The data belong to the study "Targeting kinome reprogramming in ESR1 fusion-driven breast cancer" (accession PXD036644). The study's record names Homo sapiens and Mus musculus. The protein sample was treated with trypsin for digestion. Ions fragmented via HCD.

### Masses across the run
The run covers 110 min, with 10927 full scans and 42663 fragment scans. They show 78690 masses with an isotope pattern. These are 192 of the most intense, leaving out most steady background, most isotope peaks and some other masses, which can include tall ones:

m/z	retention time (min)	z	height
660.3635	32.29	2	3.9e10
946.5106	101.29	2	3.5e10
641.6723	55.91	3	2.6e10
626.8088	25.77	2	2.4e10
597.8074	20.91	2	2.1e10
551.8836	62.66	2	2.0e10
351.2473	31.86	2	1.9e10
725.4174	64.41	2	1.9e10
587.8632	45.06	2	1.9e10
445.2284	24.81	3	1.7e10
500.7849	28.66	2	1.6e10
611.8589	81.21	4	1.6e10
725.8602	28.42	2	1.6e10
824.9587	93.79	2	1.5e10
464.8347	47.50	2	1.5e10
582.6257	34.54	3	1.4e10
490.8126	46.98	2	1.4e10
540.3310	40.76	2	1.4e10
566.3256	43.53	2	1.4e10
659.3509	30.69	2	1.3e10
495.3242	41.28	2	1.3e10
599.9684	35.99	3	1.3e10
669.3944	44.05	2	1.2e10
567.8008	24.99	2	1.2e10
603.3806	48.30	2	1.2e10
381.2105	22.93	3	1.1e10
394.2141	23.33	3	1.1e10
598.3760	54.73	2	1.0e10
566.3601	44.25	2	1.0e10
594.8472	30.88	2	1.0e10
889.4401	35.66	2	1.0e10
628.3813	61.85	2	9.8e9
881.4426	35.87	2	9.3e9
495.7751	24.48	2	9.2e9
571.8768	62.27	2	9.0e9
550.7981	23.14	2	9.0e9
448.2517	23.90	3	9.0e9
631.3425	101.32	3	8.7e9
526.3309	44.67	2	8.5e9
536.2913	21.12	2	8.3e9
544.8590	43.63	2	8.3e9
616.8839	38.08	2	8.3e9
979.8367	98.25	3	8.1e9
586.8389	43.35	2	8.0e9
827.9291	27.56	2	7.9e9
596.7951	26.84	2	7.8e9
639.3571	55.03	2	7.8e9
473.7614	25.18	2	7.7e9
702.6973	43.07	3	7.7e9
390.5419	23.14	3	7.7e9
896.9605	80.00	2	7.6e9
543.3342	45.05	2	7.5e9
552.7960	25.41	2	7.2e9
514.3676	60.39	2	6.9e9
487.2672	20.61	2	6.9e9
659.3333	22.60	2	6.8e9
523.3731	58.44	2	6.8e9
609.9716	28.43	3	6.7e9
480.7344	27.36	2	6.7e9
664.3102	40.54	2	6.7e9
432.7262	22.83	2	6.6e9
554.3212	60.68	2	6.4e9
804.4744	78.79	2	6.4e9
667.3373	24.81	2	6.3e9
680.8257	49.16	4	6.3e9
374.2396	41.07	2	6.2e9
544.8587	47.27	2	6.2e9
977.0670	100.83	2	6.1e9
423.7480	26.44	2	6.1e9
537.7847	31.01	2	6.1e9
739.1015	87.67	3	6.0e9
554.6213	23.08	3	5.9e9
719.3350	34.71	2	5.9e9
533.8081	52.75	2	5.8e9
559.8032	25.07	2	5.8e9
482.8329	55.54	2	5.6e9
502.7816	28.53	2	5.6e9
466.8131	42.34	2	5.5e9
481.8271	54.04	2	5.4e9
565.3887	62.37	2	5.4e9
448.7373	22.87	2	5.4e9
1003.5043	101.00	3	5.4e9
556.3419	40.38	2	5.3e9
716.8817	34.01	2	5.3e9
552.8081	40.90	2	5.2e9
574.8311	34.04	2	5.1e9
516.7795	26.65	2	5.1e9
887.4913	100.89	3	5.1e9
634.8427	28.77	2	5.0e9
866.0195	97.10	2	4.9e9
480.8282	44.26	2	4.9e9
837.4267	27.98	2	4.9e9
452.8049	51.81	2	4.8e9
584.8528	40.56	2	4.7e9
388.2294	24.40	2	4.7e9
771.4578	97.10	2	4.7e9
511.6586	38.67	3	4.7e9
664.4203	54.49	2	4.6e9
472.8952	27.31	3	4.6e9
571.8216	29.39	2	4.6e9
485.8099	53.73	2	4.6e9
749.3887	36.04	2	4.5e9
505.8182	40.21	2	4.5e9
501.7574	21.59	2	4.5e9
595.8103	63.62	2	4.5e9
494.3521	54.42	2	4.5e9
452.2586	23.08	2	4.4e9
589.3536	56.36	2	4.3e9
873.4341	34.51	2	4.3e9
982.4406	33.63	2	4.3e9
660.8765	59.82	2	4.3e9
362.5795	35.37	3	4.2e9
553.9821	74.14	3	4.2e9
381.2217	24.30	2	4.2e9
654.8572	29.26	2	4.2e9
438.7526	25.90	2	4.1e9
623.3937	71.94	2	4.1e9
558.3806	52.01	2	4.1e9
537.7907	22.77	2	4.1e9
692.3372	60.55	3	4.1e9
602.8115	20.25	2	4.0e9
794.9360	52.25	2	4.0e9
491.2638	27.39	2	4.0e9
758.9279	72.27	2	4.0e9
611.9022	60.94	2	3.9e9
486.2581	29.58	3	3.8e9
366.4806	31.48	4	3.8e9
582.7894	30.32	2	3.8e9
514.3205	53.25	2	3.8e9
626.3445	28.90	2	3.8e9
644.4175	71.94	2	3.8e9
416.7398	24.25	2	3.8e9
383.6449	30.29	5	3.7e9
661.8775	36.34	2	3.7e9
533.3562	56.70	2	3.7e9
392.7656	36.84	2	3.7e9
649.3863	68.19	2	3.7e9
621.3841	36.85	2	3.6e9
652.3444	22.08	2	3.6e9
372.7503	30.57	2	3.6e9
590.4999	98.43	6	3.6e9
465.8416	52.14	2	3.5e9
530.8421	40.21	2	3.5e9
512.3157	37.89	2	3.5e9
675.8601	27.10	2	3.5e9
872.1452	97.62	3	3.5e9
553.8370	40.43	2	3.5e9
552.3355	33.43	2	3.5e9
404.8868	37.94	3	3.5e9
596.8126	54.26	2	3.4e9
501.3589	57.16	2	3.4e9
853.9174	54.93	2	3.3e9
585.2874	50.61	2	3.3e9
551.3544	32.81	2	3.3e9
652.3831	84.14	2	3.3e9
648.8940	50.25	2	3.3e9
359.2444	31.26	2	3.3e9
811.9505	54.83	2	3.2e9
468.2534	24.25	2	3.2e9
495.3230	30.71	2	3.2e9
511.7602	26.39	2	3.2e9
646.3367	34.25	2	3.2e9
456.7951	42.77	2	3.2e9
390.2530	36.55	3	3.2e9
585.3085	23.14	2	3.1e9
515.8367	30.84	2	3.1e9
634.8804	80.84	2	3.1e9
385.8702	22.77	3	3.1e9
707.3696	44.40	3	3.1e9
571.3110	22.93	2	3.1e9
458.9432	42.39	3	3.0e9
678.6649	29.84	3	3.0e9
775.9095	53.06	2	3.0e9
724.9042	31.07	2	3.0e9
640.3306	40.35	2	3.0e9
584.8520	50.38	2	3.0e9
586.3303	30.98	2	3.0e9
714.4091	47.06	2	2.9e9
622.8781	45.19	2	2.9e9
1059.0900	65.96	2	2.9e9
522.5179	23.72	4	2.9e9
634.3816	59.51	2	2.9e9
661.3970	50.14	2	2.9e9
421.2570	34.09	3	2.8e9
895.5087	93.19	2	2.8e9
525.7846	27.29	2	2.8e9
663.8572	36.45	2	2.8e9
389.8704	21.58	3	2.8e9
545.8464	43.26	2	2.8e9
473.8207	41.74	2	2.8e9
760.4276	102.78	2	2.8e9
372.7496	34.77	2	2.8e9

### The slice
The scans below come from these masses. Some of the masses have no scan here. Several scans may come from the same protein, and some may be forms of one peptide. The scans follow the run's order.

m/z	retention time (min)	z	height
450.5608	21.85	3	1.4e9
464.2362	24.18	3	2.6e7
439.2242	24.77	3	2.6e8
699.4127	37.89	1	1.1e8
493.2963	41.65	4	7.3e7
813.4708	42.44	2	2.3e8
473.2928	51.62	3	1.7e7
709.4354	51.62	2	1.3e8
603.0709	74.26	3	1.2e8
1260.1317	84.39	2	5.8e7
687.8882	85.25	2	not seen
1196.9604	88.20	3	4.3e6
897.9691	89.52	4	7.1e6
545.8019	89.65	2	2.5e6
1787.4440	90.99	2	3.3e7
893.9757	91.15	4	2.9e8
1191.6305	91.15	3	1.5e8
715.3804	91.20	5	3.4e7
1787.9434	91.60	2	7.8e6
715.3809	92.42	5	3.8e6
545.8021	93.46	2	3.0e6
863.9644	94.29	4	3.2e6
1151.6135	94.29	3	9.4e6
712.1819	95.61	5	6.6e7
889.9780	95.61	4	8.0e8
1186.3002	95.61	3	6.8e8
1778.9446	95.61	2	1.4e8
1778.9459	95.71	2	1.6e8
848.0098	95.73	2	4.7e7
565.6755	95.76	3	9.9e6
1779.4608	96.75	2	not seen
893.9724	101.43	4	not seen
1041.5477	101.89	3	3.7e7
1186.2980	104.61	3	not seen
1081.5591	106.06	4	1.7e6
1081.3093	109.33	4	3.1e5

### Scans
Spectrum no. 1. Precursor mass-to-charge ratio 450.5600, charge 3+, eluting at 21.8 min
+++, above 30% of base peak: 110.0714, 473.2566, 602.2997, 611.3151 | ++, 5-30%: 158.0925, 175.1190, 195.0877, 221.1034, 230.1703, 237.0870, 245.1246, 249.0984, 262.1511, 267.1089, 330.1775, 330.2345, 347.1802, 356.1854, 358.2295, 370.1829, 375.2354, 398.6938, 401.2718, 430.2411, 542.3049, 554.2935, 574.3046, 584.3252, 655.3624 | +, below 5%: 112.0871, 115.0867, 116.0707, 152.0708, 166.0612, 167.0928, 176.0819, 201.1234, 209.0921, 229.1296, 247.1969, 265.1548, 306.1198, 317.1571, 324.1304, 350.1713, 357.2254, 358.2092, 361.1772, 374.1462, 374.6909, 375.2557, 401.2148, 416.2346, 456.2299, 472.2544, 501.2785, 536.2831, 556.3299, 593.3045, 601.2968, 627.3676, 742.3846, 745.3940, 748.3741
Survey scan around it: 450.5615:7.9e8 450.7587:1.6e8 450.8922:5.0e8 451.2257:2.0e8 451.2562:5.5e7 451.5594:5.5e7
Proposed peptide: no peptide assigned

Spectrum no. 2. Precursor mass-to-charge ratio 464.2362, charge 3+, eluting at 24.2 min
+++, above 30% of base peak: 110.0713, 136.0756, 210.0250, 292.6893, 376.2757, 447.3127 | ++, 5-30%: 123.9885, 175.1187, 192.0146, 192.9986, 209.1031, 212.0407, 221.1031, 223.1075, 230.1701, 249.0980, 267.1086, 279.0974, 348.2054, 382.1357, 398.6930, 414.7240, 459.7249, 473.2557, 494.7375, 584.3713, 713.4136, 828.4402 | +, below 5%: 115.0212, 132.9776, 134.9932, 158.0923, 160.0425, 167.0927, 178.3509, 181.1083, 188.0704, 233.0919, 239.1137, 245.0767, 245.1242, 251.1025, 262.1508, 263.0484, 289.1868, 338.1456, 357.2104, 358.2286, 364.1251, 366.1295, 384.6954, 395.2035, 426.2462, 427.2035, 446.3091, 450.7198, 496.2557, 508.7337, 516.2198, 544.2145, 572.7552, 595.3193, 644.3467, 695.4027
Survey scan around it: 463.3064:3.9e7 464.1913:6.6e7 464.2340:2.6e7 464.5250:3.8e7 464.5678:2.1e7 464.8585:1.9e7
Proposed peptide: [+229.1629]-QDEH[+57.0215]GYISR
How sure: likely, 75%
Close rivals: something unlisted [long shot, 25%]
Source protein: Heat shock protein beta-1 (HSPB1, P04792), if the peptide is right
Annotated peaks:
175.1187	y(1)
262.1508	y(2)
595.3193	y(5)
395.2035	y(6)^2
459.7249	y(7)^2
358.2286	b(1)
473.2557	b(2)
398.6930	b(4)^2
427.2035	b(5)^2
508.7337	b(6)^2
158.0923	y(1)-NH3
245.1242	y(2)-NH3
450.7198	y(7)-H2O^2
544.2145	internal-EH[+57.0215]GY
110.0713	immonium H
136.0756	immonium Y
230.1701	whole tag

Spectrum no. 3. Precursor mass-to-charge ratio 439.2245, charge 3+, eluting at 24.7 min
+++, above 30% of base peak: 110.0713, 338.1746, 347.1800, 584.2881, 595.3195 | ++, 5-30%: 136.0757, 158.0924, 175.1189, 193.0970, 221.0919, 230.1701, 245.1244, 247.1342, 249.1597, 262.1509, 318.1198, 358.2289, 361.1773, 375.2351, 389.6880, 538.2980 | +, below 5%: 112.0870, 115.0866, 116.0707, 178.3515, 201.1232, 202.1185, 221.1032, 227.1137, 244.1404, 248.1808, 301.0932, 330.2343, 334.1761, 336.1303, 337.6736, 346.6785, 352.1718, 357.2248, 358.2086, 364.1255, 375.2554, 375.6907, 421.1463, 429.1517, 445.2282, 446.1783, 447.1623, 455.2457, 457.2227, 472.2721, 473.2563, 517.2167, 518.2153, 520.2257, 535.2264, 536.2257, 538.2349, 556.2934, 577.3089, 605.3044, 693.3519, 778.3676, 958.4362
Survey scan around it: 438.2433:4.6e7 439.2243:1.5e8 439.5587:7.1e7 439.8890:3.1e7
Proposed peptide: [+229.1629]-QD[-18.0106]EHGYISR
How sure: likely, 65%
Close rivals: [+229.1629]-QDE[-18.0106]HGYISR [long shot, 25%]
Source protein: Heat shock protein beta-1 (HSPB1, P04792)
Annotated peaks under the best match:
175.1189	y(1)
262.1509	y(2)
375.2351	y(3)
538.2980	y(4)
595.3195	y(5)
958.4362	y(8)
358.2289	b(1)
455.2457	b(2)
584.2881	b(3)
361.1773	b(4)^2
778.3676	b(5)
389.6880	b(5)^2
158.0924	y(1)-NH3
244.1404	y(2)-H2O
245.1244	y(2)-NH3
357.2248	y(3)-H2O
358.2086	y(3)-NH3
577.3089	y(5)-H2O
352.1718	b(4)-H2O^2
330.2343	a(1)
556.2934	a(3)
193.0970	internal-GY-CO
201.1232	internal-IS
221.0919	internal-GY
334.1761	internal-GYI
364.1255	internal-D[-18.0106]EH
421.1463	internal-D[-18.0106]EHG
110.0713	immonium H
112.0870	immonium R-NH3
136.0757	immonium Y
230.1701	whole tag

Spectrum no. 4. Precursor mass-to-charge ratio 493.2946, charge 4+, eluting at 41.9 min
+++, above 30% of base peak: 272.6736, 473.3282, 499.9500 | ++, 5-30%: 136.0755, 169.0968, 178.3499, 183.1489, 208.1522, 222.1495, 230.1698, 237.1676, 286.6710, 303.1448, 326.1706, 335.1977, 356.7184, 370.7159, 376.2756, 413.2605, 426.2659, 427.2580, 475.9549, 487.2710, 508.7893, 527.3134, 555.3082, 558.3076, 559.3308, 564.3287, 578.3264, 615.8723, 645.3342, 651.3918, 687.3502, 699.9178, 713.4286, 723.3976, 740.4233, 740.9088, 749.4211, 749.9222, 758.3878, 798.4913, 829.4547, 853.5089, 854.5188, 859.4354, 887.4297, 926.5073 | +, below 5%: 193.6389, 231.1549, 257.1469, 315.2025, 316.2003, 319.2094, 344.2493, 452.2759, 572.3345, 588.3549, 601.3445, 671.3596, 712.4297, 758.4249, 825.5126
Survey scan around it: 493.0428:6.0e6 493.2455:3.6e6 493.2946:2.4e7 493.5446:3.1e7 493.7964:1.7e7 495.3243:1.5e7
Proposed peptide: [+229.1629]-RGEPAIYRPLDPK[+229.1629]
How sure: near certain, 99%
Source protein: Double-stranded RNA-binding protein Staufen homolog 2 (STAU2, Q9NUL3)
Annotated peaks:
376.2756	y(1)
473.3282	y(2)
237.1676	y(2)^2
588.3549	y(3)
798.4913	y(5)
559.3308	y(7)^2
615.8723	y(8)^2
651.3918	y(9)^2
699.9178	y(10)^2
193.6389	b(1)^2
222.1495	b(2)^2
572.3345	b(3)
286.6710	b(3)^2
335.1977	b(4)^2
740.4233	b(5)
370.7159	b(5)^2
853.5089	b(6)
427.2580	b(6)^2
508.7893	b(7)^2
749.4211	b(11)^2
499.9500	b(11)^3
426.2659	b(2)-NH3
555.3082	b(3)-NH3
723.3976	b(5)-NH3
578.3264	b(8)-NH3^2
740.9088	b(11)-NH3^2
712.4297	a(5)
825.5126	a(6)
169.0968	internal-PA
326.1706	internal-PLD
601.3445	internal-PAIYR
136.0755	immonium Y
230.1698	whole tag
749.9222	b(11)^2 isotope

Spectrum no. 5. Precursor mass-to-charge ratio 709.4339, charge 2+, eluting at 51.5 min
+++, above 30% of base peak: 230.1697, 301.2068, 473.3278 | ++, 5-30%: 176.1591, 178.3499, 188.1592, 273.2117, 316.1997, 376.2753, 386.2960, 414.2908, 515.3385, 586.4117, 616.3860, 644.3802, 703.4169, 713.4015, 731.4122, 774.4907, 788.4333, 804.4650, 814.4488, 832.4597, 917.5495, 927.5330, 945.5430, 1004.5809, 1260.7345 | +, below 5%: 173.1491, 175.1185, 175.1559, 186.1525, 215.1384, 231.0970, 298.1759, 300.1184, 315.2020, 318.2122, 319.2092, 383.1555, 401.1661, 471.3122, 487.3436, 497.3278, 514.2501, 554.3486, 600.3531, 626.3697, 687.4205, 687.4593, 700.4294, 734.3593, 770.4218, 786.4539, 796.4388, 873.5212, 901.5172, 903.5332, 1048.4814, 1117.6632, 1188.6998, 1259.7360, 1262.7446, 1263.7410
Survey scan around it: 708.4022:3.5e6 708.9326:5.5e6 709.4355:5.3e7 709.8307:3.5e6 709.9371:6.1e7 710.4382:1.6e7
Proposed peptide: [+229.1629]-ALTESTLPK[+229.1629]
How sure: near certain, 99%
Source protein: Double-stranded RNA-binding protein Staufen homolog 2 (STAU2, Q9NUL3)
Annotated peaks:
376.2753	y(1)
473.3278	y(2)
586.4117	y(3)
687.4593	y(4)
774.4907	y(5)
903.5332	y(6)
1004.5809	y(7)
1117.6632	y(8)
301.2068	b(1)
414.2908	b(2)
515.3385	b(3)
644.3802	b(4)
731.4122	b(5)
832.4597	b(6)
945.5430	b(7)
497.3278	b(3)-H2O
626.3697	b(4)-H2O
713.4015	b(5)-H2O
814.4488	b(6)-H2O
927.5330	b(7)-H2O
273.2117	a(1)
386.2960	a(2)
487.3436	a(3)
616.3860	a(4)
703.4169	a(5)
804.4650	a(6)
917.5495	a(7)
700.4294	parent-H2O^2
215.1384	internal-LT
231.0970	internal-TE
230.1697	whole tag

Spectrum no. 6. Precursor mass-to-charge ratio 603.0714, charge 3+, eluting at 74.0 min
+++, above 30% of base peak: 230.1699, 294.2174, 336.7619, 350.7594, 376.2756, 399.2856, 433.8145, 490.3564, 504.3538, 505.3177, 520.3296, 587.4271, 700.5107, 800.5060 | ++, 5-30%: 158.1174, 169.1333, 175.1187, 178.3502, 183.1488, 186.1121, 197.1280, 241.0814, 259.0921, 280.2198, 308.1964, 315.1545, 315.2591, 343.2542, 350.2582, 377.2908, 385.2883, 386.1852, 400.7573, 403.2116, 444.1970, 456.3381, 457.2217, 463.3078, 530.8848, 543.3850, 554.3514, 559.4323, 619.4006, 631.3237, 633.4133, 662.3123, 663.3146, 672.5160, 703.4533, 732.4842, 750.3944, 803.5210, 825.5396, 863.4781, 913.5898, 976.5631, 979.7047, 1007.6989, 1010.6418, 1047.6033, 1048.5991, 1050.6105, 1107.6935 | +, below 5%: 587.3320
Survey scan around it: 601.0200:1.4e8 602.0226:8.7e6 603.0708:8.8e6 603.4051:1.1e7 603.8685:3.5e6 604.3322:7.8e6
Proposed peptide: [+229.1629]-K[+229.1629]LPPLPVVEK[+229.1629]
How sure: near certain, 99%
Source protein: Double-stranded RNA-binding protein Staufen homolog 2 (STAU2, Q9NUL3)
Annotated peaks:
376.2756	y(1)
505.3177	y(2)
703.4533	y(4)
800.5060	y(5)
400.7573	y(5)^2
913.5898	y(6)
1010.6418	y(7)
1107.6935	y(8)
554.3514	y(8)^2
587.4271	b(1)
294.2174	b(1)^2
700.5107	b(2)
350.7594	b(2)^2
399.2856	b(3)^2
1007.6989	b(5)
504.3538	b(5)^2
559.4323	a(1)
672.5160	a(2)
979.7047	a(5)
169.1333	internal-PV-CO
197.1280	internal-PV
308.1964	internal-LPP
230.1699	whole tag

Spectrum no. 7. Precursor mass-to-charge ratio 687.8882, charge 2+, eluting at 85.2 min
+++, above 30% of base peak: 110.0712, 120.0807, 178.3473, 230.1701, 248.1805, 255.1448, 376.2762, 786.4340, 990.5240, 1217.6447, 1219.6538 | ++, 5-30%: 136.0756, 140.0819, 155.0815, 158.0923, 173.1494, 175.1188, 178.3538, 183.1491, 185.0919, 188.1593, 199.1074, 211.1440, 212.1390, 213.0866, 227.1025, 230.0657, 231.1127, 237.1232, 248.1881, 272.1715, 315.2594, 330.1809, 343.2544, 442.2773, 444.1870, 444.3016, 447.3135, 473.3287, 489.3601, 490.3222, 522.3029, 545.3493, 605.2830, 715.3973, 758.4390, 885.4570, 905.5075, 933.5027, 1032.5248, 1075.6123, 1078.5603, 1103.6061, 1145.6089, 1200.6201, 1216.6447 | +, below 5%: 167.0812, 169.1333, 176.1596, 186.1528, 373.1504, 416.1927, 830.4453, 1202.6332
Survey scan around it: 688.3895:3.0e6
Proposed peptide: [+229.1629]-LFD[-18.0106]QAFGLPR
How sure: very likely, 90%
Source protein: Heat shock protein beta-1 (HSPB1, P04792)
Annotated peaks:
175.1188	y(1)
272.1715	y(2)
442.2773	y(4)
885.4570	y(8)
1032.5248	y(9)
343.2544	b(1)
490.3222	b(2)
715.3973	b(4)
786.4340	b(5)
933.5027	b(6)
990.5240	b(7)
1103.6061	b(8)
158.0923	y(1)-NH3
255.1448	y(2)-NH3
315.2594	a(1)
758.4390	a(5)
905.5075	a(6)
1075.6123	a(8)
373.1504	internal-FD[-18.0106]Q
444.1870	internal-FD[-18.0106]QA
120.0807	immonium F
230.1701	whole tag

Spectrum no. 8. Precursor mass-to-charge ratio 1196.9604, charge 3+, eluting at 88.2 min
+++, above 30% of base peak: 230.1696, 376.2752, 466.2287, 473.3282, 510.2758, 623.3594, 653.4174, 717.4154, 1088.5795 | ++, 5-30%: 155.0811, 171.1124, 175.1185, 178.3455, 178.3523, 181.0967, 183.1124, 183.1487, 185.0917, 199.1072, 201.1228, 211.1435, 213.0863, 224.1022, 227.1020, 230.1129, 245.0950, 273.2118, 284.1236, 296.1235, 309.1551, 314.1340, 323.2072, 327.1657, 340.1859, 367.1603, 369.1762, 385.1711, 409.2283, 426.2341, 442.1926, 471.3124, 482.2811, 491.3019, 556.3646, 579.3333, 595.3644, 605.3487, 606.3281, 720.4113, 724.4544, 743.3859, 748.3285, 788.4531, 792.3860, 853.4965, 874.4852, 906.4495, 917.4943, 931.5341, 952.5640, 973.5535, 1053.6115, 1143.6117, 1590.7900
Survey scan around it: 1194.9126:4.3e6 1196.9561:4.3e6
Proposed peptide: unidentified

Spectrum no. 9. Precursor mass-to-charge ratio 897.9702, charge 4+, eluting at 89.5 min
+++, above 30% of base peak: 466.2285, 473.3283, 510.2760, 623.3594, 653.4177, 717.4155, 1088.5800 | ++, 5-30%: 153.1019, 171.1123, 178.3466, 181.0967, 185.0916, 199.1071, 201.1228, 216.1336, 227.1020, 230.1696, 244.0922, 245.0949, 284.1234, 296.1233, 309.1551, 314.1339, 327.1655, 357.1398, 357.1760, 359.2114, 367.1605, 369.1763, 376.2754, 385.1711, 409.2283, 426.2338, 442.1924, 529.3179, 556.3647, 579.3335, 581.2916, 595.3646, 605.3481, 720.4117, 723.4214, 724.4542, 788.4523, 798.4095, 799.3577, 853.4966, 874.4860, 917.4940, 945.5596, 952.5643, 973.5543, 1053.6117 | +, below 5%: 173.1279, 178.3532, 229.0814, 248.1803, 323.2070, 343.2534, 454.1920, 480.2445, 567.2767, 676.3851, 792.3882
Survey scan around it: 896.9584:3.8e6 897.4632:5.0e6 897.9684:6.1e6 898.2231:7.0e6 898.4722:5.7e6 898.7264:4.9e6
Proposed peptide: none found

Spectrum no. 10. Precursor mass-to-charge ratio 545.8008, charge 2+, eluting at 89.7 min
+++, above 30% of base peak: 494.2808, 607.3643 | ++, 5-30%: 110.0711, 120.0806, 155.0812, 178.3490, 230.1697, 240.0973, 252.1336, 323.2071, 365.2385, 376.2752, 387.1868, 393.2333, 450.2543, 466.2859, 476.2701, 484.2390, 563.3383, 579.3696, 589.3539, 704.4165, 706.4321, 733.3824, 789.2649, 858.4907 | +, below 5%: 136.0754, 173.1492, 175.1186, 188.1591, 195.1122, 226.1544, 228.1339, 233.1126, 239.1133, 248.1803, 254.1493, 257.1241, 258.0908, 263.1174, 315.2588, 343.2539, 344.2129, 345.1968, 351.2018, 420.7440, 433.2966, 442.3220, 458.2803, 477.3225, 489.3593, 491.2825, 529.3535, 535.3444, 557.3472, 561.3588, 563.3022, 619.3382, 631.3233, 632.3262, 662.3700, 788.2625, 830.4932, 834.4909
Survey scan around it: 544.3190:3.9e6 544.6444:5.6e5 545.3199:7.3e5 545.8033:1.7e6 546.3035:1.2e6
Proposed peptide: [+229.1629]-YTLPPGVD
How sure: very likely, 95%
Source protein: Heat shock protein beta-1 (HSPB1, P04792)
Annotated peaks:
233.1126	y(2)
387.1868	y(4)
484.2390	y(5)
393.2333	b(1)
494.2808	b(2)
607.3643	b(3)
704.4165	b(4)
858.4907	b(6)
476.2701	b(2)-H2O
589.3539	b(3)-H2O
365.2385	a(1)
466.2859	a(2)
579.3696	a(3)
830.4932	a(6)
155.0812	internal-PG
195.1122	internal-PP
252.1336	internal-PPG
254.1493	internal-PGV
351.2018	internal-PPGV
136.0754	immonium Y
230.1697	whole tag

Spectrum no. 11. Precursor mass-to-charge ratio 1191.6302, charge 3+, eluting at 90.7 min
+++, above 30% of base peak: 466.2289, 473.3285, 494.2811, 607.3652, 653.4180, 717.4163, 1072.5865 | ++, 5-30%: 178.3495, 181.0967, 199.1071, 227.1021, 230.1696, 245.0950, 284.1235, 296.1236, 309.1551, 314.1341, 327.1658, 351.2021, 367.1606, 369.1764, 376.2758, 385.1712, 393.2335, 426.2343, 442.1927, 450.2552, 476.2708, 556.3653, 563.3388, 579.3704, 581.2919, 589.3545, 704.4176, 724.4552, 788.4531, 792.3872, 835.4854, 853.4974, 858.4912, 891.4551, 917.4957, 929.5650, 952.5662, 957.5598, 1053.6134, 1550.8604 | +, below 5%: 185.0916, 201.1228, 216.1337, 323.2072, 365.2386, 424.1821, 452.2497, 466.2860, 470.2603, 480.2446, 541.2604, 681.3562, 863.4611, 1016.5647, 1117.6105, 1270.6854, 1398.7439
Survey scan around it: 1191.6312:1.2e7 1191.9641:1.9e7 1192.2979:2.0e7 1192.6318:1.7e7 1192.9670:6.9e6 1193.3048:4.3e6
Compared with scan 10, this peptide measures about 2482.28 Da heavier. Shared peaks include scan 10's b(1), b(2), b(3), b(4) and b(6).
Proposed peptide: [+229.1629]-YTLPPGVDPTQVSSSLSPEGTLTVEAPM[+15.9949]PK[+229.1629]
How sure: near certain, 99%
Source protein: Heat shock protein beta-1 (HSPB1, P04792)
Annotated peaks:
376.2758	y(1)
473.3285	y(2)
717.4163	y(4)
788.4531	y(5)
917.4957	y(6)
1016.5647	y(7)
1117.6105	y(8)
393.2335	b(1)
494.2811	b(2)
607.3652	b(3)
704.4176	b(4)
858.4912	b(6)
957.5598	b(7)
1072.5865	b(8)
1270.6854	b(10)
1398.7439	b(11)
556.3653	y(3)-CH4SO
653.4180	y(4)-CH4SO
724.4552	y(5)-CH4SO
853.4974	y(6)-CH4SO
952.5662	y(7)-CH4SO
1053.6134	y(8)-CH4SO
1550.8604	y(13)-CH4SO
476.2708	b(2)-H2O
589.3545	b(3)-H2O
365.2386	a(1)
466.2860	a(2)
579.3704	a(3)
929.5650	a(7)
181.0967	internal-PT-H2O
185.0916	internal-SP
199.1071	internal-PT
201.1228	internal-SL
227.1021	internal-PE
245.0950	internal-PM[+15.9949]
284.1235	internal-PEG
296.1236	internal-DPT-H2O
309.1551	internal-PTQ-H2O
314.1341	internal-DPT
327.1658	internal-PTQ
351.2021	internal-PPGV
369.1764	internal-PGVD
385.1712	internal-PEGT
426.2343	internal-PTQV
442.1927	internal-DPTQ
466.2289	internal-PPGVD
230.1696	whole tag

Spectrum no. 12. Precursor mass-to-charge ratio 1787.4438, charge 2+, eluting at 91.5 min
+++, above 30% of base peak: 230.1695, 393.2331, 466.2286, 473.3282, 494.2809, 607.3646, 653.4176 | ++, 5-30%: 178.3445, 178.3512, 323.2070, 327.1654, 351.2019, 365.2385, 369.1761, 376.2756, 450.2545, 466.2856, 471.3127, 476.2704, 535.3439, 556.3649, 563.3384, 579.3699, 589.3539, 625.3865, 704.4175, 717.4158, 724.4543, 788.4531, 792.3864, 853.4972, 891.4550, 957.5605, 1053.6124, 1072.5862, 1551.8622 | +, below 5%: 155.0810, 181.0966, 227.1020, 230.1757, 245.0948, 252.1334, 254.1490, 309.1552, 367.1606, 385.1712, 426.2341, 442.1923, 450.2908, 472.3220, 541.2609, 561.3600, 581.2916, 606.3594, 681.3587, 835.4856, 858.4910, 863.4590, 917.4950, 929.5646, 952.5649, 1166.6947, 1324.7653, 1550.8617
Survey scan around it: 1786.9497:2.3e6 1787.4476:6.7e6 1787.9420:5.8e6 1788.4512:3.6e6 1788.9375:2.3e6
Proposed peptide: [+229.1629]-YTLPPGVDPTQVSSSLSPEGTLTVEAPM[+15.9949]PK[+229.1629] at M+1
How sure: likely, 80%
Close rivals: [+229.1629]-YTLPPGVDPTQVSSSLSPEGTLTVEAP[+15.9949]MPK[+229.1629] at M+1 [long shot, 10%]
Source protein: Heat shock protein beta-1 (HSPB1, P04792)
Annotated peaks under the best match:
376.2756	y(1)
473.3282	y(2)
717.4158	y(4)
788.4531	y(5)
917.4950	y(6)
393.2331	b(1)
494.2809	b(2)
607.3646	b(3)
704.4175	b(4)
858.4910	b(6)
957.5605	b(7)
1072.5862	b(8)
556.3649	y(3)-CH4SO
653.4176	y(4)-CH4SO
724.4543	y(5)-CH4SO
853.4972	y(6)-CH4SO
952.5649	y(7)-CH4SO
1053.6124	y(8)-CH4SO
1166.6947	y(9)-CH4SO
1324.7653	y(11)-CH4SO
1550.8617	y(13)-CH4SO
476.2704	b(2)-H2O
589.3539	b(3)-H2O
365.2385	a(1)
466.2856	a(2)
579.3699	a(3)
929.5646	a(7)
155.0810	internal-PG
227.1020	internal-PE
245.0948	internal-PM[+15.9949]
252.1334	internal-PPG
254.1490	internal-PGV
309.1552	internal-PTQ-H2O
327.1654	internal-PTQ
351.2019	internal-PPGV
369.1761	internal-PGVD
385.1712	internal-PEGT
426.2341	internal-PTQV
442.1923	internal-DPTQ
466.2286	internal-PPGVD
230.1695	whole tag
1551.8622	y(13)-CH4SO isotope

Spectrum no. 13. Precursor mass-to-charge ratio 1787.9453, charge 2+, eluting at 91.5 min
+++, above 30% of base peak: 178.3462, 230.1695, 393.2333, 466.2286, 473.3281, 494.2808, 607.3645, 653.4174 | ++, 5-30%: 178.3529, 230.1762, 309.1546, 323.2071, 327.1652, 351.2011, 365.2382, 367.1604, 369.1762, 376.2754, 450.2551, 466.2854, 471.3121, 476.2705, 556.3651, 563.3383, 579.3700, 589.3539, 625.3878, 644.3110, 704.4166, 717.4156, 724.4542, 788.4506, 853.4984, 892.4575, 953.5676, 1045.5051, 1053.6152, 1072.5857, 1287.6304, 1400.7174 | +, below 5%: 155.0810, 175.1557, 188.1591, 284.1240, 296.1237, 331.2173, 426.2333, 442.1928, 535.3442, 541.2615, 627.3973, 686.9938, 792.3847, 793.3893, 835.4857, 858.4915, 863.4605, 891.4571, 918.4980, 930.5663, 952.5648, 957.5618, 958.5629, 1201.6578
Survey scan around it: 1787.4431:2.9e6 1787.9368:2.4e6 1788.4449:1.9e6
Proposed peptide: [+229.1629]-YTLPPGVDPTQVSSSLSPEGTLTVEAPM[+15.9949]PK[+229.1629] at M+2
How sure: likely, 80%
Close rivals: [+229.1629]-YTLPPGVDPTQVSSSLSPEGTLTVEAP[+15.9949]MPK[+229.1629] at M+2 [long shot, 10%]
Source protein: Heat shock protein beta-1 (HSPB1, P04792)
Annotated peaks under the best match:
376.2754	y(1)
473.3281	y(2)
717.4156	y(4)
788.4506	y(5)
393.2333	b(1)
494.2808	b(2)
607.3645	b(3)
704.4166	b(4)
858.4915	b(6)
957.5618	b(7)
1072.5857	b(8)
556.3651	y(3)-CH4SO
653.4174	y(4)-CH4SO
724.4542	y(5)-CH4SO
853.4984	y(6)-CH4SO
952.5648	y(7)-CH4SO
1053.6152	y(8)-CH4SO
476.2705	b(2)-H2O
589.3539	b(3)-H2O
365.2382	a(1)
466.2854	a(2)
579.3700	a(3)
155.0810	internal-PG
284.1240	internal-PEG
309.1546	internal-PTQ-H2O
327.1652	internal-PTQ
351.2011	internal-PPGV
369.1762	internal-PGVD
426.2333	internal-PTQV
442.1928	internal-DPTQ
466.2286	internal-PPGVD
230.1695	whole tag
953.5676	y(7)-CH4SO isotope
958.5629	b(7) isotope

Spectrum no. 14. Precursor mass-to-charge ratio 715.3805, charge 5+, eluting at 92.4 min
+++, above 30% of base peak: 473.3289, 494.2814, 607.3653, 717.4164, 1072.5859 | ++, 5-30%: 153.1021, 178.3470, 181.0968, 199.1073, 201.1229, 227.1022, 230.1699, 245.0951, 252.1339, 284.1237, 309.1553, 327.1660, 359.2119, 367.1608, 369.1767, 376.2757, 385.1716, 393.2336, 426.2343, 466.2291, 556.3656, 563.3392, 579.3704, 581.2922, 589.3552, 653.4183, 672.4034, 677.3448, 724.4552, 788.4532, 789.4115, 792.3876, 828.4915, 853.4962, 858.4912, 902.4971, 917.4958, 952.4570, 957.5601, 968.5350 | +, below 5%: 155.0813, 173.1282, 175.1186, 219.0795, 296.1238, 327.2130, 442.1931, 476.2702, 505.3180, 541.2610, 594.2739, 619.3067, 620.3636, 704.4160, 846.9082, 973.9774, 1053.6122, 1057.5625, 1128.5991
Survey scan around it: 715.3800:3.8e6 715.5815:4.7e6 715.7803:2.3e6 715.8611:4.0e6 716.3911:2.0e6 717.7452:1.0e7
The same neutral mass as scan 11, at another charge, but 2 min later. Shared peaks include scan 11's b(6), b(7), b(8), y(1), y(2), y(4), y(5) and y(6).
Proposed peptide: [+229.1629]-YTLPPGVDPTQVSSSLSPEGTLTVEAPM[+15.9949]PK[+229.1629]
How sure: very likely, 90%
Source protein: Heat shock protein beta-1 (HSPB1, P04792)
Annotated peaks:
376.2757	y(1)
473.3289	y(2)
620.3636	y(3)
717.4164	y(4)
359.2119	y(4)^2
788.4532	y(5)
917.4958	y(6)
393.2336	b(1)
494.2814	b(2)
607.3653	b(3)
704.4160	b(4)
858.4912	b(6)
957.5601	b(7)
1072.5859	b(8)
556.3656	y(3)-CH4SO
653.4183	y(4)-CH4SO
327.2130	y(4)-CH4SO^2
724.4552	y(5)-CH4SO
853.4962	y(6)-CH4SO
1053.6122	y(8)-CH4SO
476.2702	b(2)-H2O
589.3552	b(3)-H2O
579.3704	a(3)
155.0813	internal-PG
173.1282	internal-SL-CO
181.0968	internal-PT-H2O
199.1073	internal-PT
201.1229	internal-SL
227.1022	internal-PE
245.0951	internal-PM[+15.9949]
252.1339	internal-PPG
284.1237	internal-PEG
309.1553	internal-PTQ-H2O
327.1660	internal-PTQ
369.1767	internal-PGVD
385.1716	internal-PEGT
426.2343	internal-PTQV
442.1931	internal-DPTQ
466.2291	internal-PPGVD
230.1699	whole tag

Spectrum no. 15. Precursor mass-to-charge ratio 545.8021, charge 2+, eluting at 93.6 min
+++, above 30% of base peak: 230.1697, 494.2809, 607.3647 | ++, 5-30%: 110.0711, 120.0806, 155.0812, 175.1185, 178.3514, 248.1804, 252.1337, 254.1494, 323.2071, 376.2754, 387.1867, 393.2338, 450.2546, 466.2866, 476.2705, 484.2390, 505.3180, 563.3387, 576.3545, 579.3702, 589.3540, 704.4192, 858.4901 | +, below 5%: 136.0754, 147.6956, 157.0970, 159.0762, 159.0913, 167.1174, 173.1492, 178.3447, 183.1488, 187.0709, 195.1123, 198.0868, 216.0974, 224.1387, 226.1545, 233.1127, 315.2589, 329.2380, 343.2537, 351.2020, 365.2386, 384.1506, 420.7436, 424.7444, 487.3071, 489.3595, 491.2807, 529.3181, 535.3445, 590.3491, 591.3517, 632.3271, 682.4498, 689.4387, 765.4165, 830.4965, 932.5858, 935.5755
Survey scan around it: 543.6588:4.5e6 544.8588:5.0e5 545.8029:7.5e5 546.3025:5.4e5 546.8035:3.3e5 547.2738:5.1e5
Same precursor as scan 10, but 4 min later. Recurring here: scan 10's b(1), b(2), b(3), b(4), b(6), y(2), y(4) and y(5).
Proposed peptide: [+229.1629]-YTLPPGVD
How sure: very likely, 95%
Source protein: Heat shock protein beta-1 (HSPB1, P04792)
Annotated peaks:
233.1127	y(2)
387.1867	y(4)
484.2390	y(5)
393.2338	b(1)
494.2809	b(2)
607.3647	b(3)
704.4192	b(4)
858.4901	b(6)
476.2705	b(2)-H2O
589.3540	b(3)-H2O
365.2386	a(1)
466.2866	a(2)
579.3702	a(3)
830.4965	a(6)
155.0812	internal-PG
157.0970	internal-GV
167.1174	internal-PP-CO
195.1123	internal-PP
252.1337	internal-PPG
254.1494	internal-PGV
351.2020	internal-PPGV
136.0754	immonium Y
230.1697	whole tag

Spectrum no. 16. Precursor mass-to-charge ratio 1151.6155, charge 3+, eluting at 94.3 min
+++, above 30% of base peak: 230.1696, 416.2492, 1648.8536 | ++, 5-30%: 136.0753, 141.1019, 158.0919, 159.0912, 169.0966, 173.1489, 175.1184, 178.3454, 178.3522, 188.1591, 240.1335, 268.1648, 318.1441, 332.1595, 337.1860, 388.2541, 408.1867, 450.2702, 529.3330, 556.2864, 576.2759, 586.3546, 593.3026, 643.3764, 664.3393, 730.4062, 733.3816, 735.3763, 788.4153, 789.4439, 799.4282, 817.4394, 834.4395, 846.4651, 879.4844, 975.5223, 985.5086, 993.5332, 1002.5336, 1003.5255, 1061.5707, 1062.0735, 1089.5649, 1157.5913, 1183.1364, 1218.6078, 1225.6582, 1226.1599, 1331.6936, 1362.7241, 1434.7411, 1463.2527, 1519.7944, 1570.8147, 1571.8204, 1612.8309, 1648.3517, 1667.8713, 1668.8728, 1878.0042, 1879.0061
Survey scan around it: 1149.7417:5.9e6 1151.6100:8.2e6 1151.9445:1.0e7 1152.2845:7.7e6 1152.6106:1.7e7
Proposed peptide: [+229.1629]-WLGGSSWPGYVRPLPPAAIESPAVAAPAYSR
How sure: near certain, 99%
Source protein: Heat shock protein beta-1 (HSPB1, P04792)
Annotated peaks:
175.1184	y(1)
593.3026	y(5)
664.3393	y(6)
735.3763	y(7)
834.4395	y(8)
1002.5336	y(10)
1089.5649	y(11)
1218.6078	y(12)
1331.6936	y(13)
1570.8147	y(16)
1667.8713	y(17)
1878.0042	y(19)
1225.6582	y(24)^2
416.2492	b(1)
529.3330	b(2)
586.3546	b(3)
643.3764	b(4)
730.4062	b(5)
817.4394	b(6)
1003.5255	b(7)
1157.5913	b(9)
788.4153	b(12)^2
1061.5707	b(18)^2
1226.1599	b(21)^2
158.0919	y(1)-NH3
408.1867	y(3)-NH3
576.2759	y(5)-NH3
799.4282	b(6)-H2O
985.5086	b(7)-H2O
388.2541	a(1)
789.4439	a(6)
975.5223	a(7)
141.1019	internal-PA-CO
169.0966	internal-PA
240.1335	internal-PAA
268.1648	internal-PAV
318.1441	internal-PGY
332.1595	internal-PAY
337.1860	internal-PPAA
450.2702	internal-PPAAI
136.0753	immonium Y
159.0912	immonium W
230.1696	whole tag
1062.0735	b(18)^2 isotope
1571.8204	y(16) isotope
1668.8728	y(17) isotope
1879.0061	y(19) isotope

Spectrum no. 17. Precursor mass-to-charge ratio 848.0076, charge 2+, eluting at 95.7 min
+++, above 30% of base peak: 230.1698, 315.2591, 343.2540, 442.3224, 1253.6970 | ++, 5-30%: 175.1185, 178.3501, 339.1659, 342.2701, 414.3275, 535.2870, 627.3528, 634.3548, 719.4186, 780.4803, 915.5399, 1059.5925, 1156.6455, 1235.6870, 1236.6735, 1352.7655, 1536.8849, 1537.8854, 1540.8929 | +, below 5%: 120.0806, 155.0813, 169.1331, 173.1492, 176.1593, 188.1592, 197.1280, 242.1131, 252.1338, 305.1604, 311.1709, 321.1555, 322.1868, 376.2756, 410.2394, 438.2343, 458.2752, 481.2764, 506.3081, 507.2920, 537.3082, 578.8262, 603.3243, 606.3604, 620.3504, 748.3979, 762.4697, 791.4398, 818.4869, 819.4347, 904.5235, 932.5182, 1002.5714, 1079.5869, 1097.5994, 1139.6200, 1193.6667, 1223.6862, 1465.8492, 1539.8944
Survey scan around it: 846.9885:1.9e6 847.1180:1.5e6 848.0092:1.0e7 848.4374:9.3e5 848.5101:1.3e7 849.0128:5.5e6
Proposed peptide: [+229.1629]-LVPPGSPVVNALFR
How sure: near certain, 99%
Source protein: Inositol-3-phosphate synthase 1 (ISYNA1, Q9NPH2)
Annotated peaks:
175.1185	y(1)
322.1868	y(2)
506.3081	y(4)
620.3504	y(5)
719.4186	y(6)
818.4869	y(7)
915.5399	y(8)
458.2752	y(8)^2
1002.5714	y(9)
1059.5925	y(10)
1156.6455	y(11)
578.8262	y(11)^2
1253.6970	y(12)
627.3528	y(12)^2
1352.7655	y(13)
343.2540	b(1)
442.3224	b(2)
780.4803	b(6)
305.1604	y(2)-NH3
603.3243	y(5)-NH3
1139.6200	y(11)-NH3
1235.6870	y(12)-H2O
1236.6735	y(12)-NH3
762.4697	b(6)-H2O
315.2591	a(1)
414.3275	a(2)
155.0813	internal-PG
169.1331	internal-VP-CO
197.1280	internal-VP
242.1131	internal-PGS
252.1338	internal-PPG
339.1659	internal-PPGS
410.2394	internal-PVVN
438.2343	internal-PGSPV
481.2764	internal-PVVNA
535.2870	internal-PPGSPV
120.0806	immonium F
230.1698	whole tag

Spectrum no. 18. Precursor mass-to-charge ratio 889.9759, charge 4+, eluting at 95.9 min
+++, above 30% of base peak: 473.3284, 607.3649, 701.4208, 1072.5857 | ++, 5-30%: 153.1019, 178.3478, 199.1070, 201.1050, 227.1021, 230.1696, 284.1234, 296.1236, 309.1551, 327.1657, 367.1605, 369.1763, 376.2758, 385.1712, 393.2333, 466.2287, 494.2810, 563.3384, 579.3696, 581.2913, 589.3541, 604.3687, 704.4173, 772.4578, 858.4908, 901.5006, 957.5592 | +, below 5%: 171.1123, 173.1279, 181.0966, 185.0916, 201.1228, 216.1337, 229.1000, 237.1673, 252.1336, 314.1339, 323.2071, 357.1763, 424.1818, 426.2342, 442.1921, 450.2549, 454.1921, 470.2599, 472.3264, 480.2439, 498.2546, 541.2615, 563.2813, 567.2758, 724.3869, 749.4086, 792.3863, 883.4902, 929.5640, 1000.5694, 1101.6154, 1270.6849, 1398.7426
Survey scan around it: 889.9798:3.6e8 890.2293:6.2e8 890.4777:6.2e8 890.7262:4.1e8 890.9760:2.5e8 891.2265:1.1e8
Compared with scan 14, the neutral mass is about 15.99 Da lighter. The peaks in common include that scan's b(2), b(3), b(4), b(6), b(7), b(8), y(1) and y(2). Shifted by that mass: scan 14's y(3) to 604.3687, y(4) to 701.4208, y(5) to 772.4578, y(6) to 901.5006.
Proposed peptide: [+229.1629]-YTLPPGVDPTQVSSSLSPEGTLTVEAPMPK[+229.1629]
How sure: near certain, 99%
Source protein: Heat shock protein beta-1 (HSPB1, P04792)
Annotated peaks:
376.2758	y(1)
473.3284	y(2)
237.1673	y(2)^2
604.3687	y(3)
701.4208	y(4)
772.4578	y(5)
901.5006	y(6)
1000.5694	y(7)
1101.6154	y(8)
393.2333	b(1)
494.2810	b(2)
607.3649	b(3)
704.4173	b(4)
858.4908	b(6)
957.5592	b(7)
1072.5857	b(8)
1270.6849	b(10)
1398.7426	b(11)
883.4902	y(6)-H2O
589.3541	b(3)-H2O
579.3696	a(3)
929.5640	a(7)
171.1123	internal-PT-CO
173.1279	internal-SL-CO
181.0966	internal-PT-H2O
185.0916	internal-SP
199.1070	internal-PT
201.1050	internal-PM-CO
201.1228	internal-SL
227.1021	internal-PE
229.1000	internal-PM
252.1336	internal-PPG
284.1234	internal-PEG
296.1236	internal-DPT-H2O
309.1551	internal-PTQ-H2O
314.1339	internal-DPT
327.1657	internal-PTQ
369.1763	internal-PGVD
385.1712	internal-PEGT
426.2342	internal-PTQV
442.1921	internal-DPTQ
466.2287	internal-PPGVD
498.2546	internal-PEGTL
563.2813	internal-PPGVDP
567.2758	internal-PGVDPT
230.1696	whole tag

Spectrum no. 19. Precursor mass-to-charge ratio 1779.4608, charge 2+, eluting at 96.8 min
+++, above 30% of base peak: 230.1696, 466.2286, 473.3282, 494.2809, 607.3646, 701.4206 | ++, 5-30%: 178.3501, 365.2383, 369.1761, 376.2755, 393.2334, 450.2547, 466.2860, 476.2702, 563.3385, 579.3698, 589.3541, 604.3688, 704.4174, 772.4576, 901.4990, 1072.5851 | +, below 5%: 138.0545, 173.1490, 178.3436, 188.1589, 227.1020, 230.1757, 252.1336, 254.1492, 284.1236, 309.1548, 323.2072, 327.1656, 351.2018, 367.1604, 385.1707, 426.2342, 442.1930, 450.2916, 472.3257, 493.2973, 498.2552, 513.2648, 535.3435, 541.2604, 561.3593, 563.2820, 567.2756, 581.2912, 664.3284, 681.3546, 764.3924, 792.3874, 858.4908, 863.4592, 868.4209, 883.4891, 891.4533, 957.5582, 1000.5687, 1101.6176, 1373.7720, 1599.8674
Proposed peptide: [+229.1629]-YTLPPGVDPTQVSSSLSPEGTLTVEAPMPK[+229.1629] at M+1
How sure: very likely, 85%
Close rivals: something unlisted [long shot, 15%]
Source protein: Heat shock protein beta-1 (HSPB1, P04792)
Annotated peaks:
376.2755	y(1)
473.3282	y(2)
604.3688	y(3)
701.4206	y(4)
772.4576	y(5)
901.4990	y(6)
1000.5687	y(7)
1101.6176	y(8)
393.2334	b(1)
494.2809	b(2)
607.3646	b(3)
704.4174	b(4)
858.4908	b(6)
957.5582	b(7)
1072.5851	b(8)
883.4891	y(6)-H2O
476.2702	b(2)-H2O
589.3541	b(3)-H2O
365.2383	a(1)
466.2860	a(2)
579.3698	a(3)
227.1020	internal-PE
252.1336	internal-PPG
254.1492	internal-PGV
284.1236	internal-PEG
309.1548	internal-PTQ-H2O
327.1656	internal-PTQ
351.2018	internal-PPGV
369.1761	internal-PGVD
385.1707	internal-PEGT
426.2342	internal-PTQV
442.1930	internal-DPTQ
466.2286	internal-PPGVD
498.2552	internal-PEGTL
513.2648	internal-PTQVS
563.2820	internal-PPGVDP
567.2756	internal-PGVDPT
230.1696	whole tag

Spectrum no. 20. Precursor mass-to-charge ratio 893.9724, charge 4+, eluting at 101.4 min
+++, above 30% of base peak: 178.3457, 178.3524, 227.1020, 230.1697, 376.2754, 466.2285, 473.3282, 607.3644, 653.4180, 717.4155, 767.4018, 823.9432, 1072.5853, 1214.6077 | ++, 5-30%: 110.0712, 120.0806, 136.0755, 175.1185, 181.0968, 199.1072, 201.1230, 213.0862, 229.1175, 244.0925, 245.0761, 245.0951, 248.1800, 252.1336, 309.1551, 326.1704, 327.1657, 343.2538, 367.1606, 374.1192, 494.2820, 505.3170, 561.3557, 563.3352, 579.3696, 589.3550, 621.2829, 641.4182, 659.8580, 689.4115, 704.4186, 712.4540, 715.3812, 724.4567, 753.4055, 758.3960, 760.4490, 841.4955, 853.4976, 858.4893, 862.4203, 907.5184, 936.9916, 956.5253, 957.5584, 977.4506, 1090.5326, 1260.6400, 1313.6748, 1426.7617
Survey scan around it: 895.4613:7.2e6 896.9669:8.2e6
Proposed peptide: [+229.1629]-YTLPPGVDPTQVSSSLSPEGTLTVEAPM[+15.9949]PK[+229.1629]
How sure: long shot, 30%
Close rivals: [+229.1629]-YTLPPGVDPTQVSSSLSPEGTLTVEAP[+15.9949]MPK[+229.1629] [long shot, 5%]; something unlisted [likely, 65%]
Source protein: Heat shock protein beta-1 (HSPB1, P04792), if the peptide is right
Annotated peaks under the best match:
376.2754	y(1)
473.3282	y(2)
717.4155	y(4)
494.2820	b(2)
607.3644	b(3)
704.4186	b(4)
858.4893	b(6)
957.5584	b(7)
1072.5853	b(8)
653.4180	y(4)-CH4SO
724.4567	y(5)-CH4SO
853.4976	y(6)-CH4SO
589.3550	b(3)-H2O
579.3696	a(3)
252.1336	internal-PPG
309.1551	internal-PTQ-H2O
327.1657	internal-PTQ
466.2285	internal-PPGVD
136.0755	immonium Y
230.1697	whole tag

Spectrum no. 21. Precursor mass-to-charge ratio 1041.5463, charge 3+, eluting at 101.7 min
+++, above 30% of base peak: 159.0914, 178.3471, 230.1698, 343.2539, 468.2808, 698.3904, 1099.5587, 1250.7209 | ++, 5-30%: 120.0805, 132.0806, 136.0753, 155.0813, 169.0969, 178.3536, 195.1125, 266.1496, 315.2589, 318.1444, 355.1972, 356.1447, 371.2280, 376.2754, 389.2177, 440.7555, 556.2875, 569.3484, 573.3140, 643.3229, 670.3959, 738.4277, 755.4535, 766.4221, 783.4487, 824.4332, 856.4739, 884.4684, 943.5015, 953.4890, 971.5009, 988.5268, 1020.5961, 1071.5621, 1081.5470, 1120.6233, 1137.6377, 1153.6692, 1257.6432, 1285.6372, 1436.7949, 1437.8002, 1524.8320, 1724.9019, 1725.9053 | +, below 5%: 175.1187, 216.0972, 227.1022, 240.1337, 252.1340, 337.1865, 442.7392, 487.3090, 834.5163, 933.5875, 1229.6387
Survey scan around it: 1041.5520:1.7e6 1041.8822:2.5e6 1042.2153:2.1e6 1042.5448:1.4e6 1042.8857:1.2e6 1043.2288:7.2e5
Proposed peptide: [+229.1629]-LPEEWSQWLGGSSWPGYVRPLPPAAI
How sure: near certain, 99%
Source protein: Heat shock protein beta-1 (HSPB1, P04792)
Annotated peaks:
371.2280	y(4)
468.2808	y(5)
834.5163	y(8)
933.5875	y(9)
1153.6692	y(11)
1250.7209	y(12)
1436.7949	y(13)
1724.9019	y(17)
343.2539	b(1)
569.3484	b(3)
698.3904	b(4)
884.4684	b(5)
971.5009	b(6)
1099.5587	b(7)
1285.6372	b(8)
953.4890	b(6)-H2O
1081.5470	b(7)-H2O
315.2589	a(1)
670.3959	a(4)
856.4739	a(5)
943.5015	a(6)
1071.5621	a(7)
1257.6432	a(8)
155.0813	internal-PG
169.0969	internal-PA
195.1125	internal-PP
216.0972	internal-SQ
227.1022	internal-PE
240.1337	internal-PAA
266.1496	internal-PPA
318.1444	internal-PGY
337.1865	internal-PPAA
356.1447	internal-PEE
573.3140	internal-PGYVR
136.0753	immonium Y
159.0914	immonium W
230.1698	whole tag
1437.8002	y(13) isotope
1725.9053	y(17) isotope

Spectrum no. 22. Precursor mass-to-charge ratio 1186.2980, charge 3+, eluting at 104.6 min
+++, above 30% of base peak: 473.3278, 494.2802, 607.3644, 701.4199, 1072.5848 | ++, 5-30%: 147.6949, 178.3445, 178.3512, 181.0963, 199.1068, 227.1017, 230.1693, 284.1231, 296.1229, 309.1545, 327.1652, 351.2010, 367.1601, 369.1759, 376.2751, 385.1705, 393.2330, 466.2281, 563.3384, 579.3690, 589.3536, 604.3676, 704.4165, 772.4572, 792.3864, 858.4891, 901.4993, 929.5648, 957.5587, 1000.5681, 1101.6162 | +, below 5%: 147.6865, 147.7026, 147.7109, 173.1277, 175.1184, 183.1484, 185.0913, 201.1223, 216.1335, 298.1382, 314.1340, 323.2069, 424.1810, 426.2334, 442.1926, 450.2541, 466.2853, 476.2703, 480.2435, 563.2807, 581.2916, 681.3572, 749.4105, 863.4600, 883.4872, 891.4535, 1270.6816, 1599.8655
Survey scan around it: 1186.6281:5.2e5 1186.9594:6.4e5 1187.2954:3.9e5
The same neutral mass as scan 18, in a different charge state, but 9 min later. Shared peaks include that scan's y(1), y(2), y(3), y(4), y(5), y(6), y(7) and y(8).
Proposed peptide: [+229.1629]-YTLPPGVDPTQVSSSLSPEGTLTVEAPMPK[+229.1629]
How sure: near certain, 99%
Source protein: Heat shock protein beta-1 (HSPB1, P04792)
Annotated peaks:
376.2751	y(1)
473.3278	y(2)
604.3676	y(3)
701.4199	y(4)
772.4572	y(5)
901.4993	y(6)
1000.5681	y(7)
1101.6162	y(8)
393.2330	b(1)
494.2802	b(2)
607.3644	b(3)
704.4165	b(4)
858.4891	b(6)
957.5587	b(7)
1072.5848	b(8)
1270.6816	b(10)
883.4872	y(6)-H2O
476.2703	b(2)-H2O
589.3536	b(3)-H2O
466.2853	a(2)
579.3690	a(3)
929.5648	a(7)
173.1277	internal-SL-CO
181.0963	internal-PT-H2O
185.0913	internal-SP
199.1068	internal-PT
201.1223	internal-SL
227.1017	internal-PE
284.1231	internal-PEG
296.1229	internal-DPT-H2O
298.1382	internal-EAP
309.1545	internal-PTQ-H2O
314.1340	internal-DPT
327.1652	internal-PTQ
351.2010	internal-PPGV
369.1759	internal-PGVD
385.1705	internal-PEGT
426.2334	internal-PTQV
442.1926	internal-DPTQ
466.2281	internal-PPGVD
563.2807	internal-PPGVDP
230.1693	whole tag

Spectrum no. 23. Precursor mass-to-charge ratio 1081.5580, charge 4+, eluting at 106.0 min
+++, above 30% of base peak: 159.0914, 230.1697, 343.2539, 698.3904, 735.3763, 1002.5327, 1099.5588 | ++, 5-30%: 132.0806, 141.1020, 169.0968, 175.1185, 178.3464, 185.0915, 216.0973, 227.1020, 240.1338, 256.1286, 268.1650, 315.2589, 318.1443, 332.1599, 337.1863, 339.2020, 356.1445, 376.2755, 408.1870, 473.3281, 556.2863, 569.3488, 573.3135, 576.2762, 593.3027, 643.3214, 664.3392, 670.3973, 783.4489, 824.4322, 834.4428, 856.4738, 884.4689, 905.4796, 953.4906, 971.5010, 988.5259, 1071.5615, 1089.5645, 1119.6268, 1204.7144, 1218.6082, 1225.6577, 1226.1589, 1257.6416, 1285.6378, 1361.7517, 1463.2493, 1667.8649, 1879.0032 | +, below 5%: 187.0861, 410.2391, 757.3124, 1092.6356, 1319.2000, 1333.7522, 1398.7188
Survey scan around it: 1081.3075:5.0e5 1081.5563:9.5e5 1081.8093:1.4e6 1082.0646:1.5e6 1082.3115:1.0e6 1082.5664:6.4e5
Proposed peptide: [+229.1629]-LPEEWSQWLGGSSWPGYVRPLPPAAIESPAVAAPAYSR at M+1
How sure: likely, 75%
Close rivals: something unlisted [long shot, 25%]
Source protein: Heat shock protein beta-1 (HSPB1, P04792), if the peptide is right
Annotated peaks:
175.1185	y(1)
593.3027	y(5)
664.3392	y(6)
735.3763	y(7)
834.4428	y(8)
905.4796	y(9)
1002.5327	y(10)
1089.5645	y(11)
1218.6082	y(12)
1667.8649	y(17)
1225.6577	y(24)^2
343.2539	b(1)
569.3488	b(3)
698.3904	b(4)
884.4689	b(5)
971.5010	b(6)
1099.5588	b(7)
1285.6378	b(8)
1398.7188	b(9)
408.1870	y(3)-NH3
576.2762	y(5)-NH3
1071.5615	y(11)-H2O
953.4906	b(6)-H2O
315.2589	a(1)
670.3973	a(4)
856.4738	a(5)
1257.6416	a(8)
141.1020	internal-PA-CO
169.0968	internal-PA
185.0915	internal-SP
216.0973	internal-SQ
227.1020	internal-PE
240.1338	internal-PAA
256.1286	internal-SPA
268.1650	internal-PAV
318.1443	internal-PGY
332.1599	internal-PAY
337.1863	internal-PPAA
339.2020	internal-PAVA
356.1445	internal-PEE
410.2391	internal-PAVAA
573.3135	internal-PGYVR
757.3124	internal-PEEWSQ
159.0914	immonium W
230.1697	whole tag
1226.1589	y(24)^2 isotope

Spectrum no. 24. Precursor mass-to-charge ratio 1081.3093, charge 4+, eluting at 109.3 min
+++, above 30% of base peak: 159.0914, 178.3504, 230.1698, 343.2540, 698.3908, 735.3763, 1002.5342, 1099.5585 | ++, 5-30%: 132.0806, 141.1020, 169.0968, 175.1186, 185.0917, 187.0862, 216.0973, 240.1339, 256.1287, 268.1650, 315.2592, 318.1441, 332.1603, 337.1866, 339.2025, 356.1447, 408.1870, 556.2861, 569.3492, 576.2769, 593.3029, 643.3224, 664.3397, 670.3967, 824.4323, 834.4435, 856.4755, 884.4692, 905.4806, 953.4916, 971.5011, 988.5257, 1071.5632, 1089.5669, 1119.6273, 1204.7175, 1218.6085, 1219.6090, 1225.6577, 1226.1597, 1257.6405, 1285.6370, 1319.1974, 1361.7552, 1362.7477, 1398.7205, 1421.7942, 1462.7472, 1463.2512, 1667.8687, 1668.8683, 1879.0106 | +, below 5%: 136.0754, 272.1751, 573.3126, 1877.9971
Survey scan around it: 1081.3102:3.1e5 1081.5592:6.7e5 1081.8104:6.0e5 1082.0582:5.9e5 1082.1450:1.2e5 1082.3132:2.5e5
Compared with scan 16, the neutral mass is about 869.38 Da heavier. Shared peaks include that scan's y(7), y(8), y(10), y(11), y(12), y(17), y(19) and y(24)^2. Moved by the same mass: that scan's b(1) to 1285.6370 (b(8) here), b(2) to 1398.7205 (b(9) here).
Proposed peptide: [+229.1629]-LPEEWSQWLGGSSWPGYVRPLPPAAIESPAVAAPAYSR
How sure: near certain, 99%
Source protein: Heat shock protein beta-1 (HSPB1, P04792)
Annotated peaks:
175.1186	y(1)
593.3029	y(5)
664.3397	y(6)
735.3763	y(7)
834.4435	y(8)
905.4806	y(9)
1002.5342	y(10)
1089.5669	y(11)
1218.6085	y(12)
1667.8687	y(17)
1877.9971	y(19)
1225.6577	y(24)^2
1462.7472	y(29)^2
343.2540	b(1)
569.3492	b(3)
698.3908	b(4)
884.4692	b(5)
971.5011	b(6)
1099.5585	b(7)
1285.6370	b(8)
1398.7205	b(9)
408.1870	y(3)-NH3
576.2769	y(5)-NH3
1071.5632	y(11)-H2O
953.4916	b(6)-H2O
315.2592	a(1)
670.3967	a(4)
856.4755	a(5)
1257.6405	a(8)
141.1020	internal-PA-CO
169.0968	internal-PA
185.0917	internal-SP
216.0973	internal-SQ
240.1339	internal-PAA
256.1287	internal-SPA
268.1650	internal-PAV
318.1441	internal-PGY
332.1603	internal-PAY
337.1866	internal-PPAA
339.2025	internal-PAVA
356.1447	internal-PEE
573.3126	internal-PGYVR
136.0754	immonium Y
159.0914	immonium W
230.1698	whole tag
1219.6090	y(12) isotope
1226.1597	y(24)^2 isotope
1463.2512	y(29)^2 isotope
1668.8683	y(17) isotope
1879.0106	y(19) isotope

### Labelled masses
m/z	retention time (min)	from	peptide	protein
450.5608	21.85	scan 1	unknown	-
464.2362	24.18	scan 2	[+229.1629]-QDEH[+57.0215]GYISR (uncertain)	HSPB1, if the peptide is right
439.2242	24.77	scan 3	[+229.1629]-QD[-18.0106]EHGYISR (site uncertain)	HSPB1
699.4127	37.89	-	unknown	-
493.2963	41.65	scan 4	[+229.1629]-RGEPAIYRPLDPK[+229.1629]	STAU2
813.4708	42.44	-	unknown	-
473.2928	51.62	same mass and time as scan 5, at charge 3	[+229.1629]-ALTESTLPK[+229.1629]	STAU2
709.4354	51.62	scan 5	[+229.1629]-ALTESTLPK[+229.1629]	STAU2
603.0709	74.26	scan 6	[+229.1629]-K[+229.1629]LPPLPVVEK[+229.1629]	STAU2
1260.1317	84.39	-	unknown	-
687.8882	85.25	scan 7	[+229.1629]-LFD[-18.0106]QAFGLPR	HSPB1
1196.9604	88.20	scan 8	unknown	-
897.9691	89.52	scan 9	unknown	-
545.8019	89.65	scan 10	[+229.1629]-YTLPPGVD	HSPB1
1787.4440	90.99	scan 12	[+229.1629]-YTLPPGVDPTQVSSSLSPEGTLTVEAPM[+15.9949]PK[+229.1629] at M+1 (site uncertain)	HSPB1
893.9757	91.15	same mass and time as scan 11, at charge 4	[+229.1629]-YTLPPGVDPTQVSSSLSPEGTLTVEAPM[+15.9949]PK[+229.1629]	HSPB1
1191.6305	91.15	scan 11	[+229.1629]-YTLPPGVDPTQVSSSLSPEGTLTVEAPM[+15.9949]PK[+229.1629]	HSPB1
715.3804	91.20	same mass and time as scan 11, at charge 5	[+229.1629]-YTLPPGVDPTQVSSSLSPEGTLTVEAPM[+15.9949]PK[+229.1629]	HSPB1
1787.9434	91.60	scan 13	[+229.1629]-YTLPPGVDPTQVSSSLSPEGTLTVEAPM[+15.9949]PK[+229.1629] at M+2 (site uncertain)	HSPB1
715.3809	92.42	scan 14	[+229.1629]-YTLPPGVDPTQVSSSLSPEGTLTVEAPM[+15.9949]PK[+229.1629]	HSPB1
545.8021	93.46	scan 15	[+229.1629]-YTLPPGVD	HSPB1
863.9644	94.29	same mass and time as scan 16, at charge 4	[+229.1629]-WLGGSSWPGYVRPLPPAAIESPAVAAPAYSR	HSPB1
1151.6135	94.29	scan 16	[+229.1629]-WLGGSSWPGYVRPLPPAAIESPAVAAPAYSR	HSPB1
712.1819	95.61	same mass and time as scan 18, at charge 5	[+229.1629]-YTLPPGVDPTQVSSSLSPEGTLTVEAPMPK[+229.1629]	HSPB1
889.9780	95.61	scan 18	[+229.1629]-YTLPPGVDPTQVSSSLSPEGTLTVEAPMPK[+229.1629]	HSPB1
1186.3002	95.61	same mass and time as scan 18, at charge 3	[+229.1629]-YTLPPGVDPTQVSSSLSPEGTLTVEAPMPK[+229.1629]	HSPB1
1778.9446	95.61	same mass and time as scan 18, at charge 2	[+229.1629]-YTLPPGVDPTQVSSSLSPEGTLTVEAPMPK[+229.1629]	HSPB1
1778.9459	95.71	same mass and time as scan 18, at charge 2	[+229.1629]-YTLPPGVDPTQVSSSLSPEGTLTVEAPMPK[+229.1629]	HSPB1
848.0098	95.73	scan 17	[+229.1629]-LVPPGSPVVNALFR	ISYNA1
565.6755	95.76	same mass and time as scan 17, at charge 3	[+229.1629]-LVPPGSPVVNALFR	ISYNA1
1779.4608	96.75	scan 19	[+229.1629]-YTLPPGVDPTQVSSSLSPEGTLTVEAPMPK[+229.1629] at M+1	HSPB1
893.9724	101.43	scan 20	[+229.1629]-YTLPPGVDPTQVSSSLSPEGTLTVEAPM[+15.9949]PK[+229.1629] (only a guess)	HSPB1, if the peptide is right
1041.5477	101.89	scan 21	[+229.1629]-LPEEWSQWLGGSSWPGYVRPLPPAAI	HSPB1
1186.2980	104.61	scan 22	[+229.1629]-YTLPPGVDPTQVSSSLSPEGTLTVEAPMPK[+229.1629]	HSPB1
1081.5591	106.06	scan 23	[+229.1629]-LPEEWSQWLGGSSWPGYVRPLPPAAIESPAVAAPAYSR at M+1 (uncertain)	HSPB1, if the peptide is right
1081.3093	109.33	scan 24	[+229.1629]-LPEEWSQWLGGSSWPGYVRPLPPAAIESPAVAAPAYSR	HSPB1

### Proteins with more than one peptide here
- Scans 3, 7, 10, 11, 12, 13, 14, 15, 16, 18, 19, 21, 22 and 24: 7 peptides of Heat shock protein beta-1 (HSPB1, P04792). These scans cover residues 28-75, 128-136 and 142-171 of its 205 residues. Scans 2, 20 and 23 may belong here too.
- Scans 4, 5 and 6: 3 peptides of Double-stranded RNA-binding protein Staufen homolog 2 (STAU2, Q9NUL3). These scans cover residues 69-77, 107-119 and 274-283 of its 570 residues.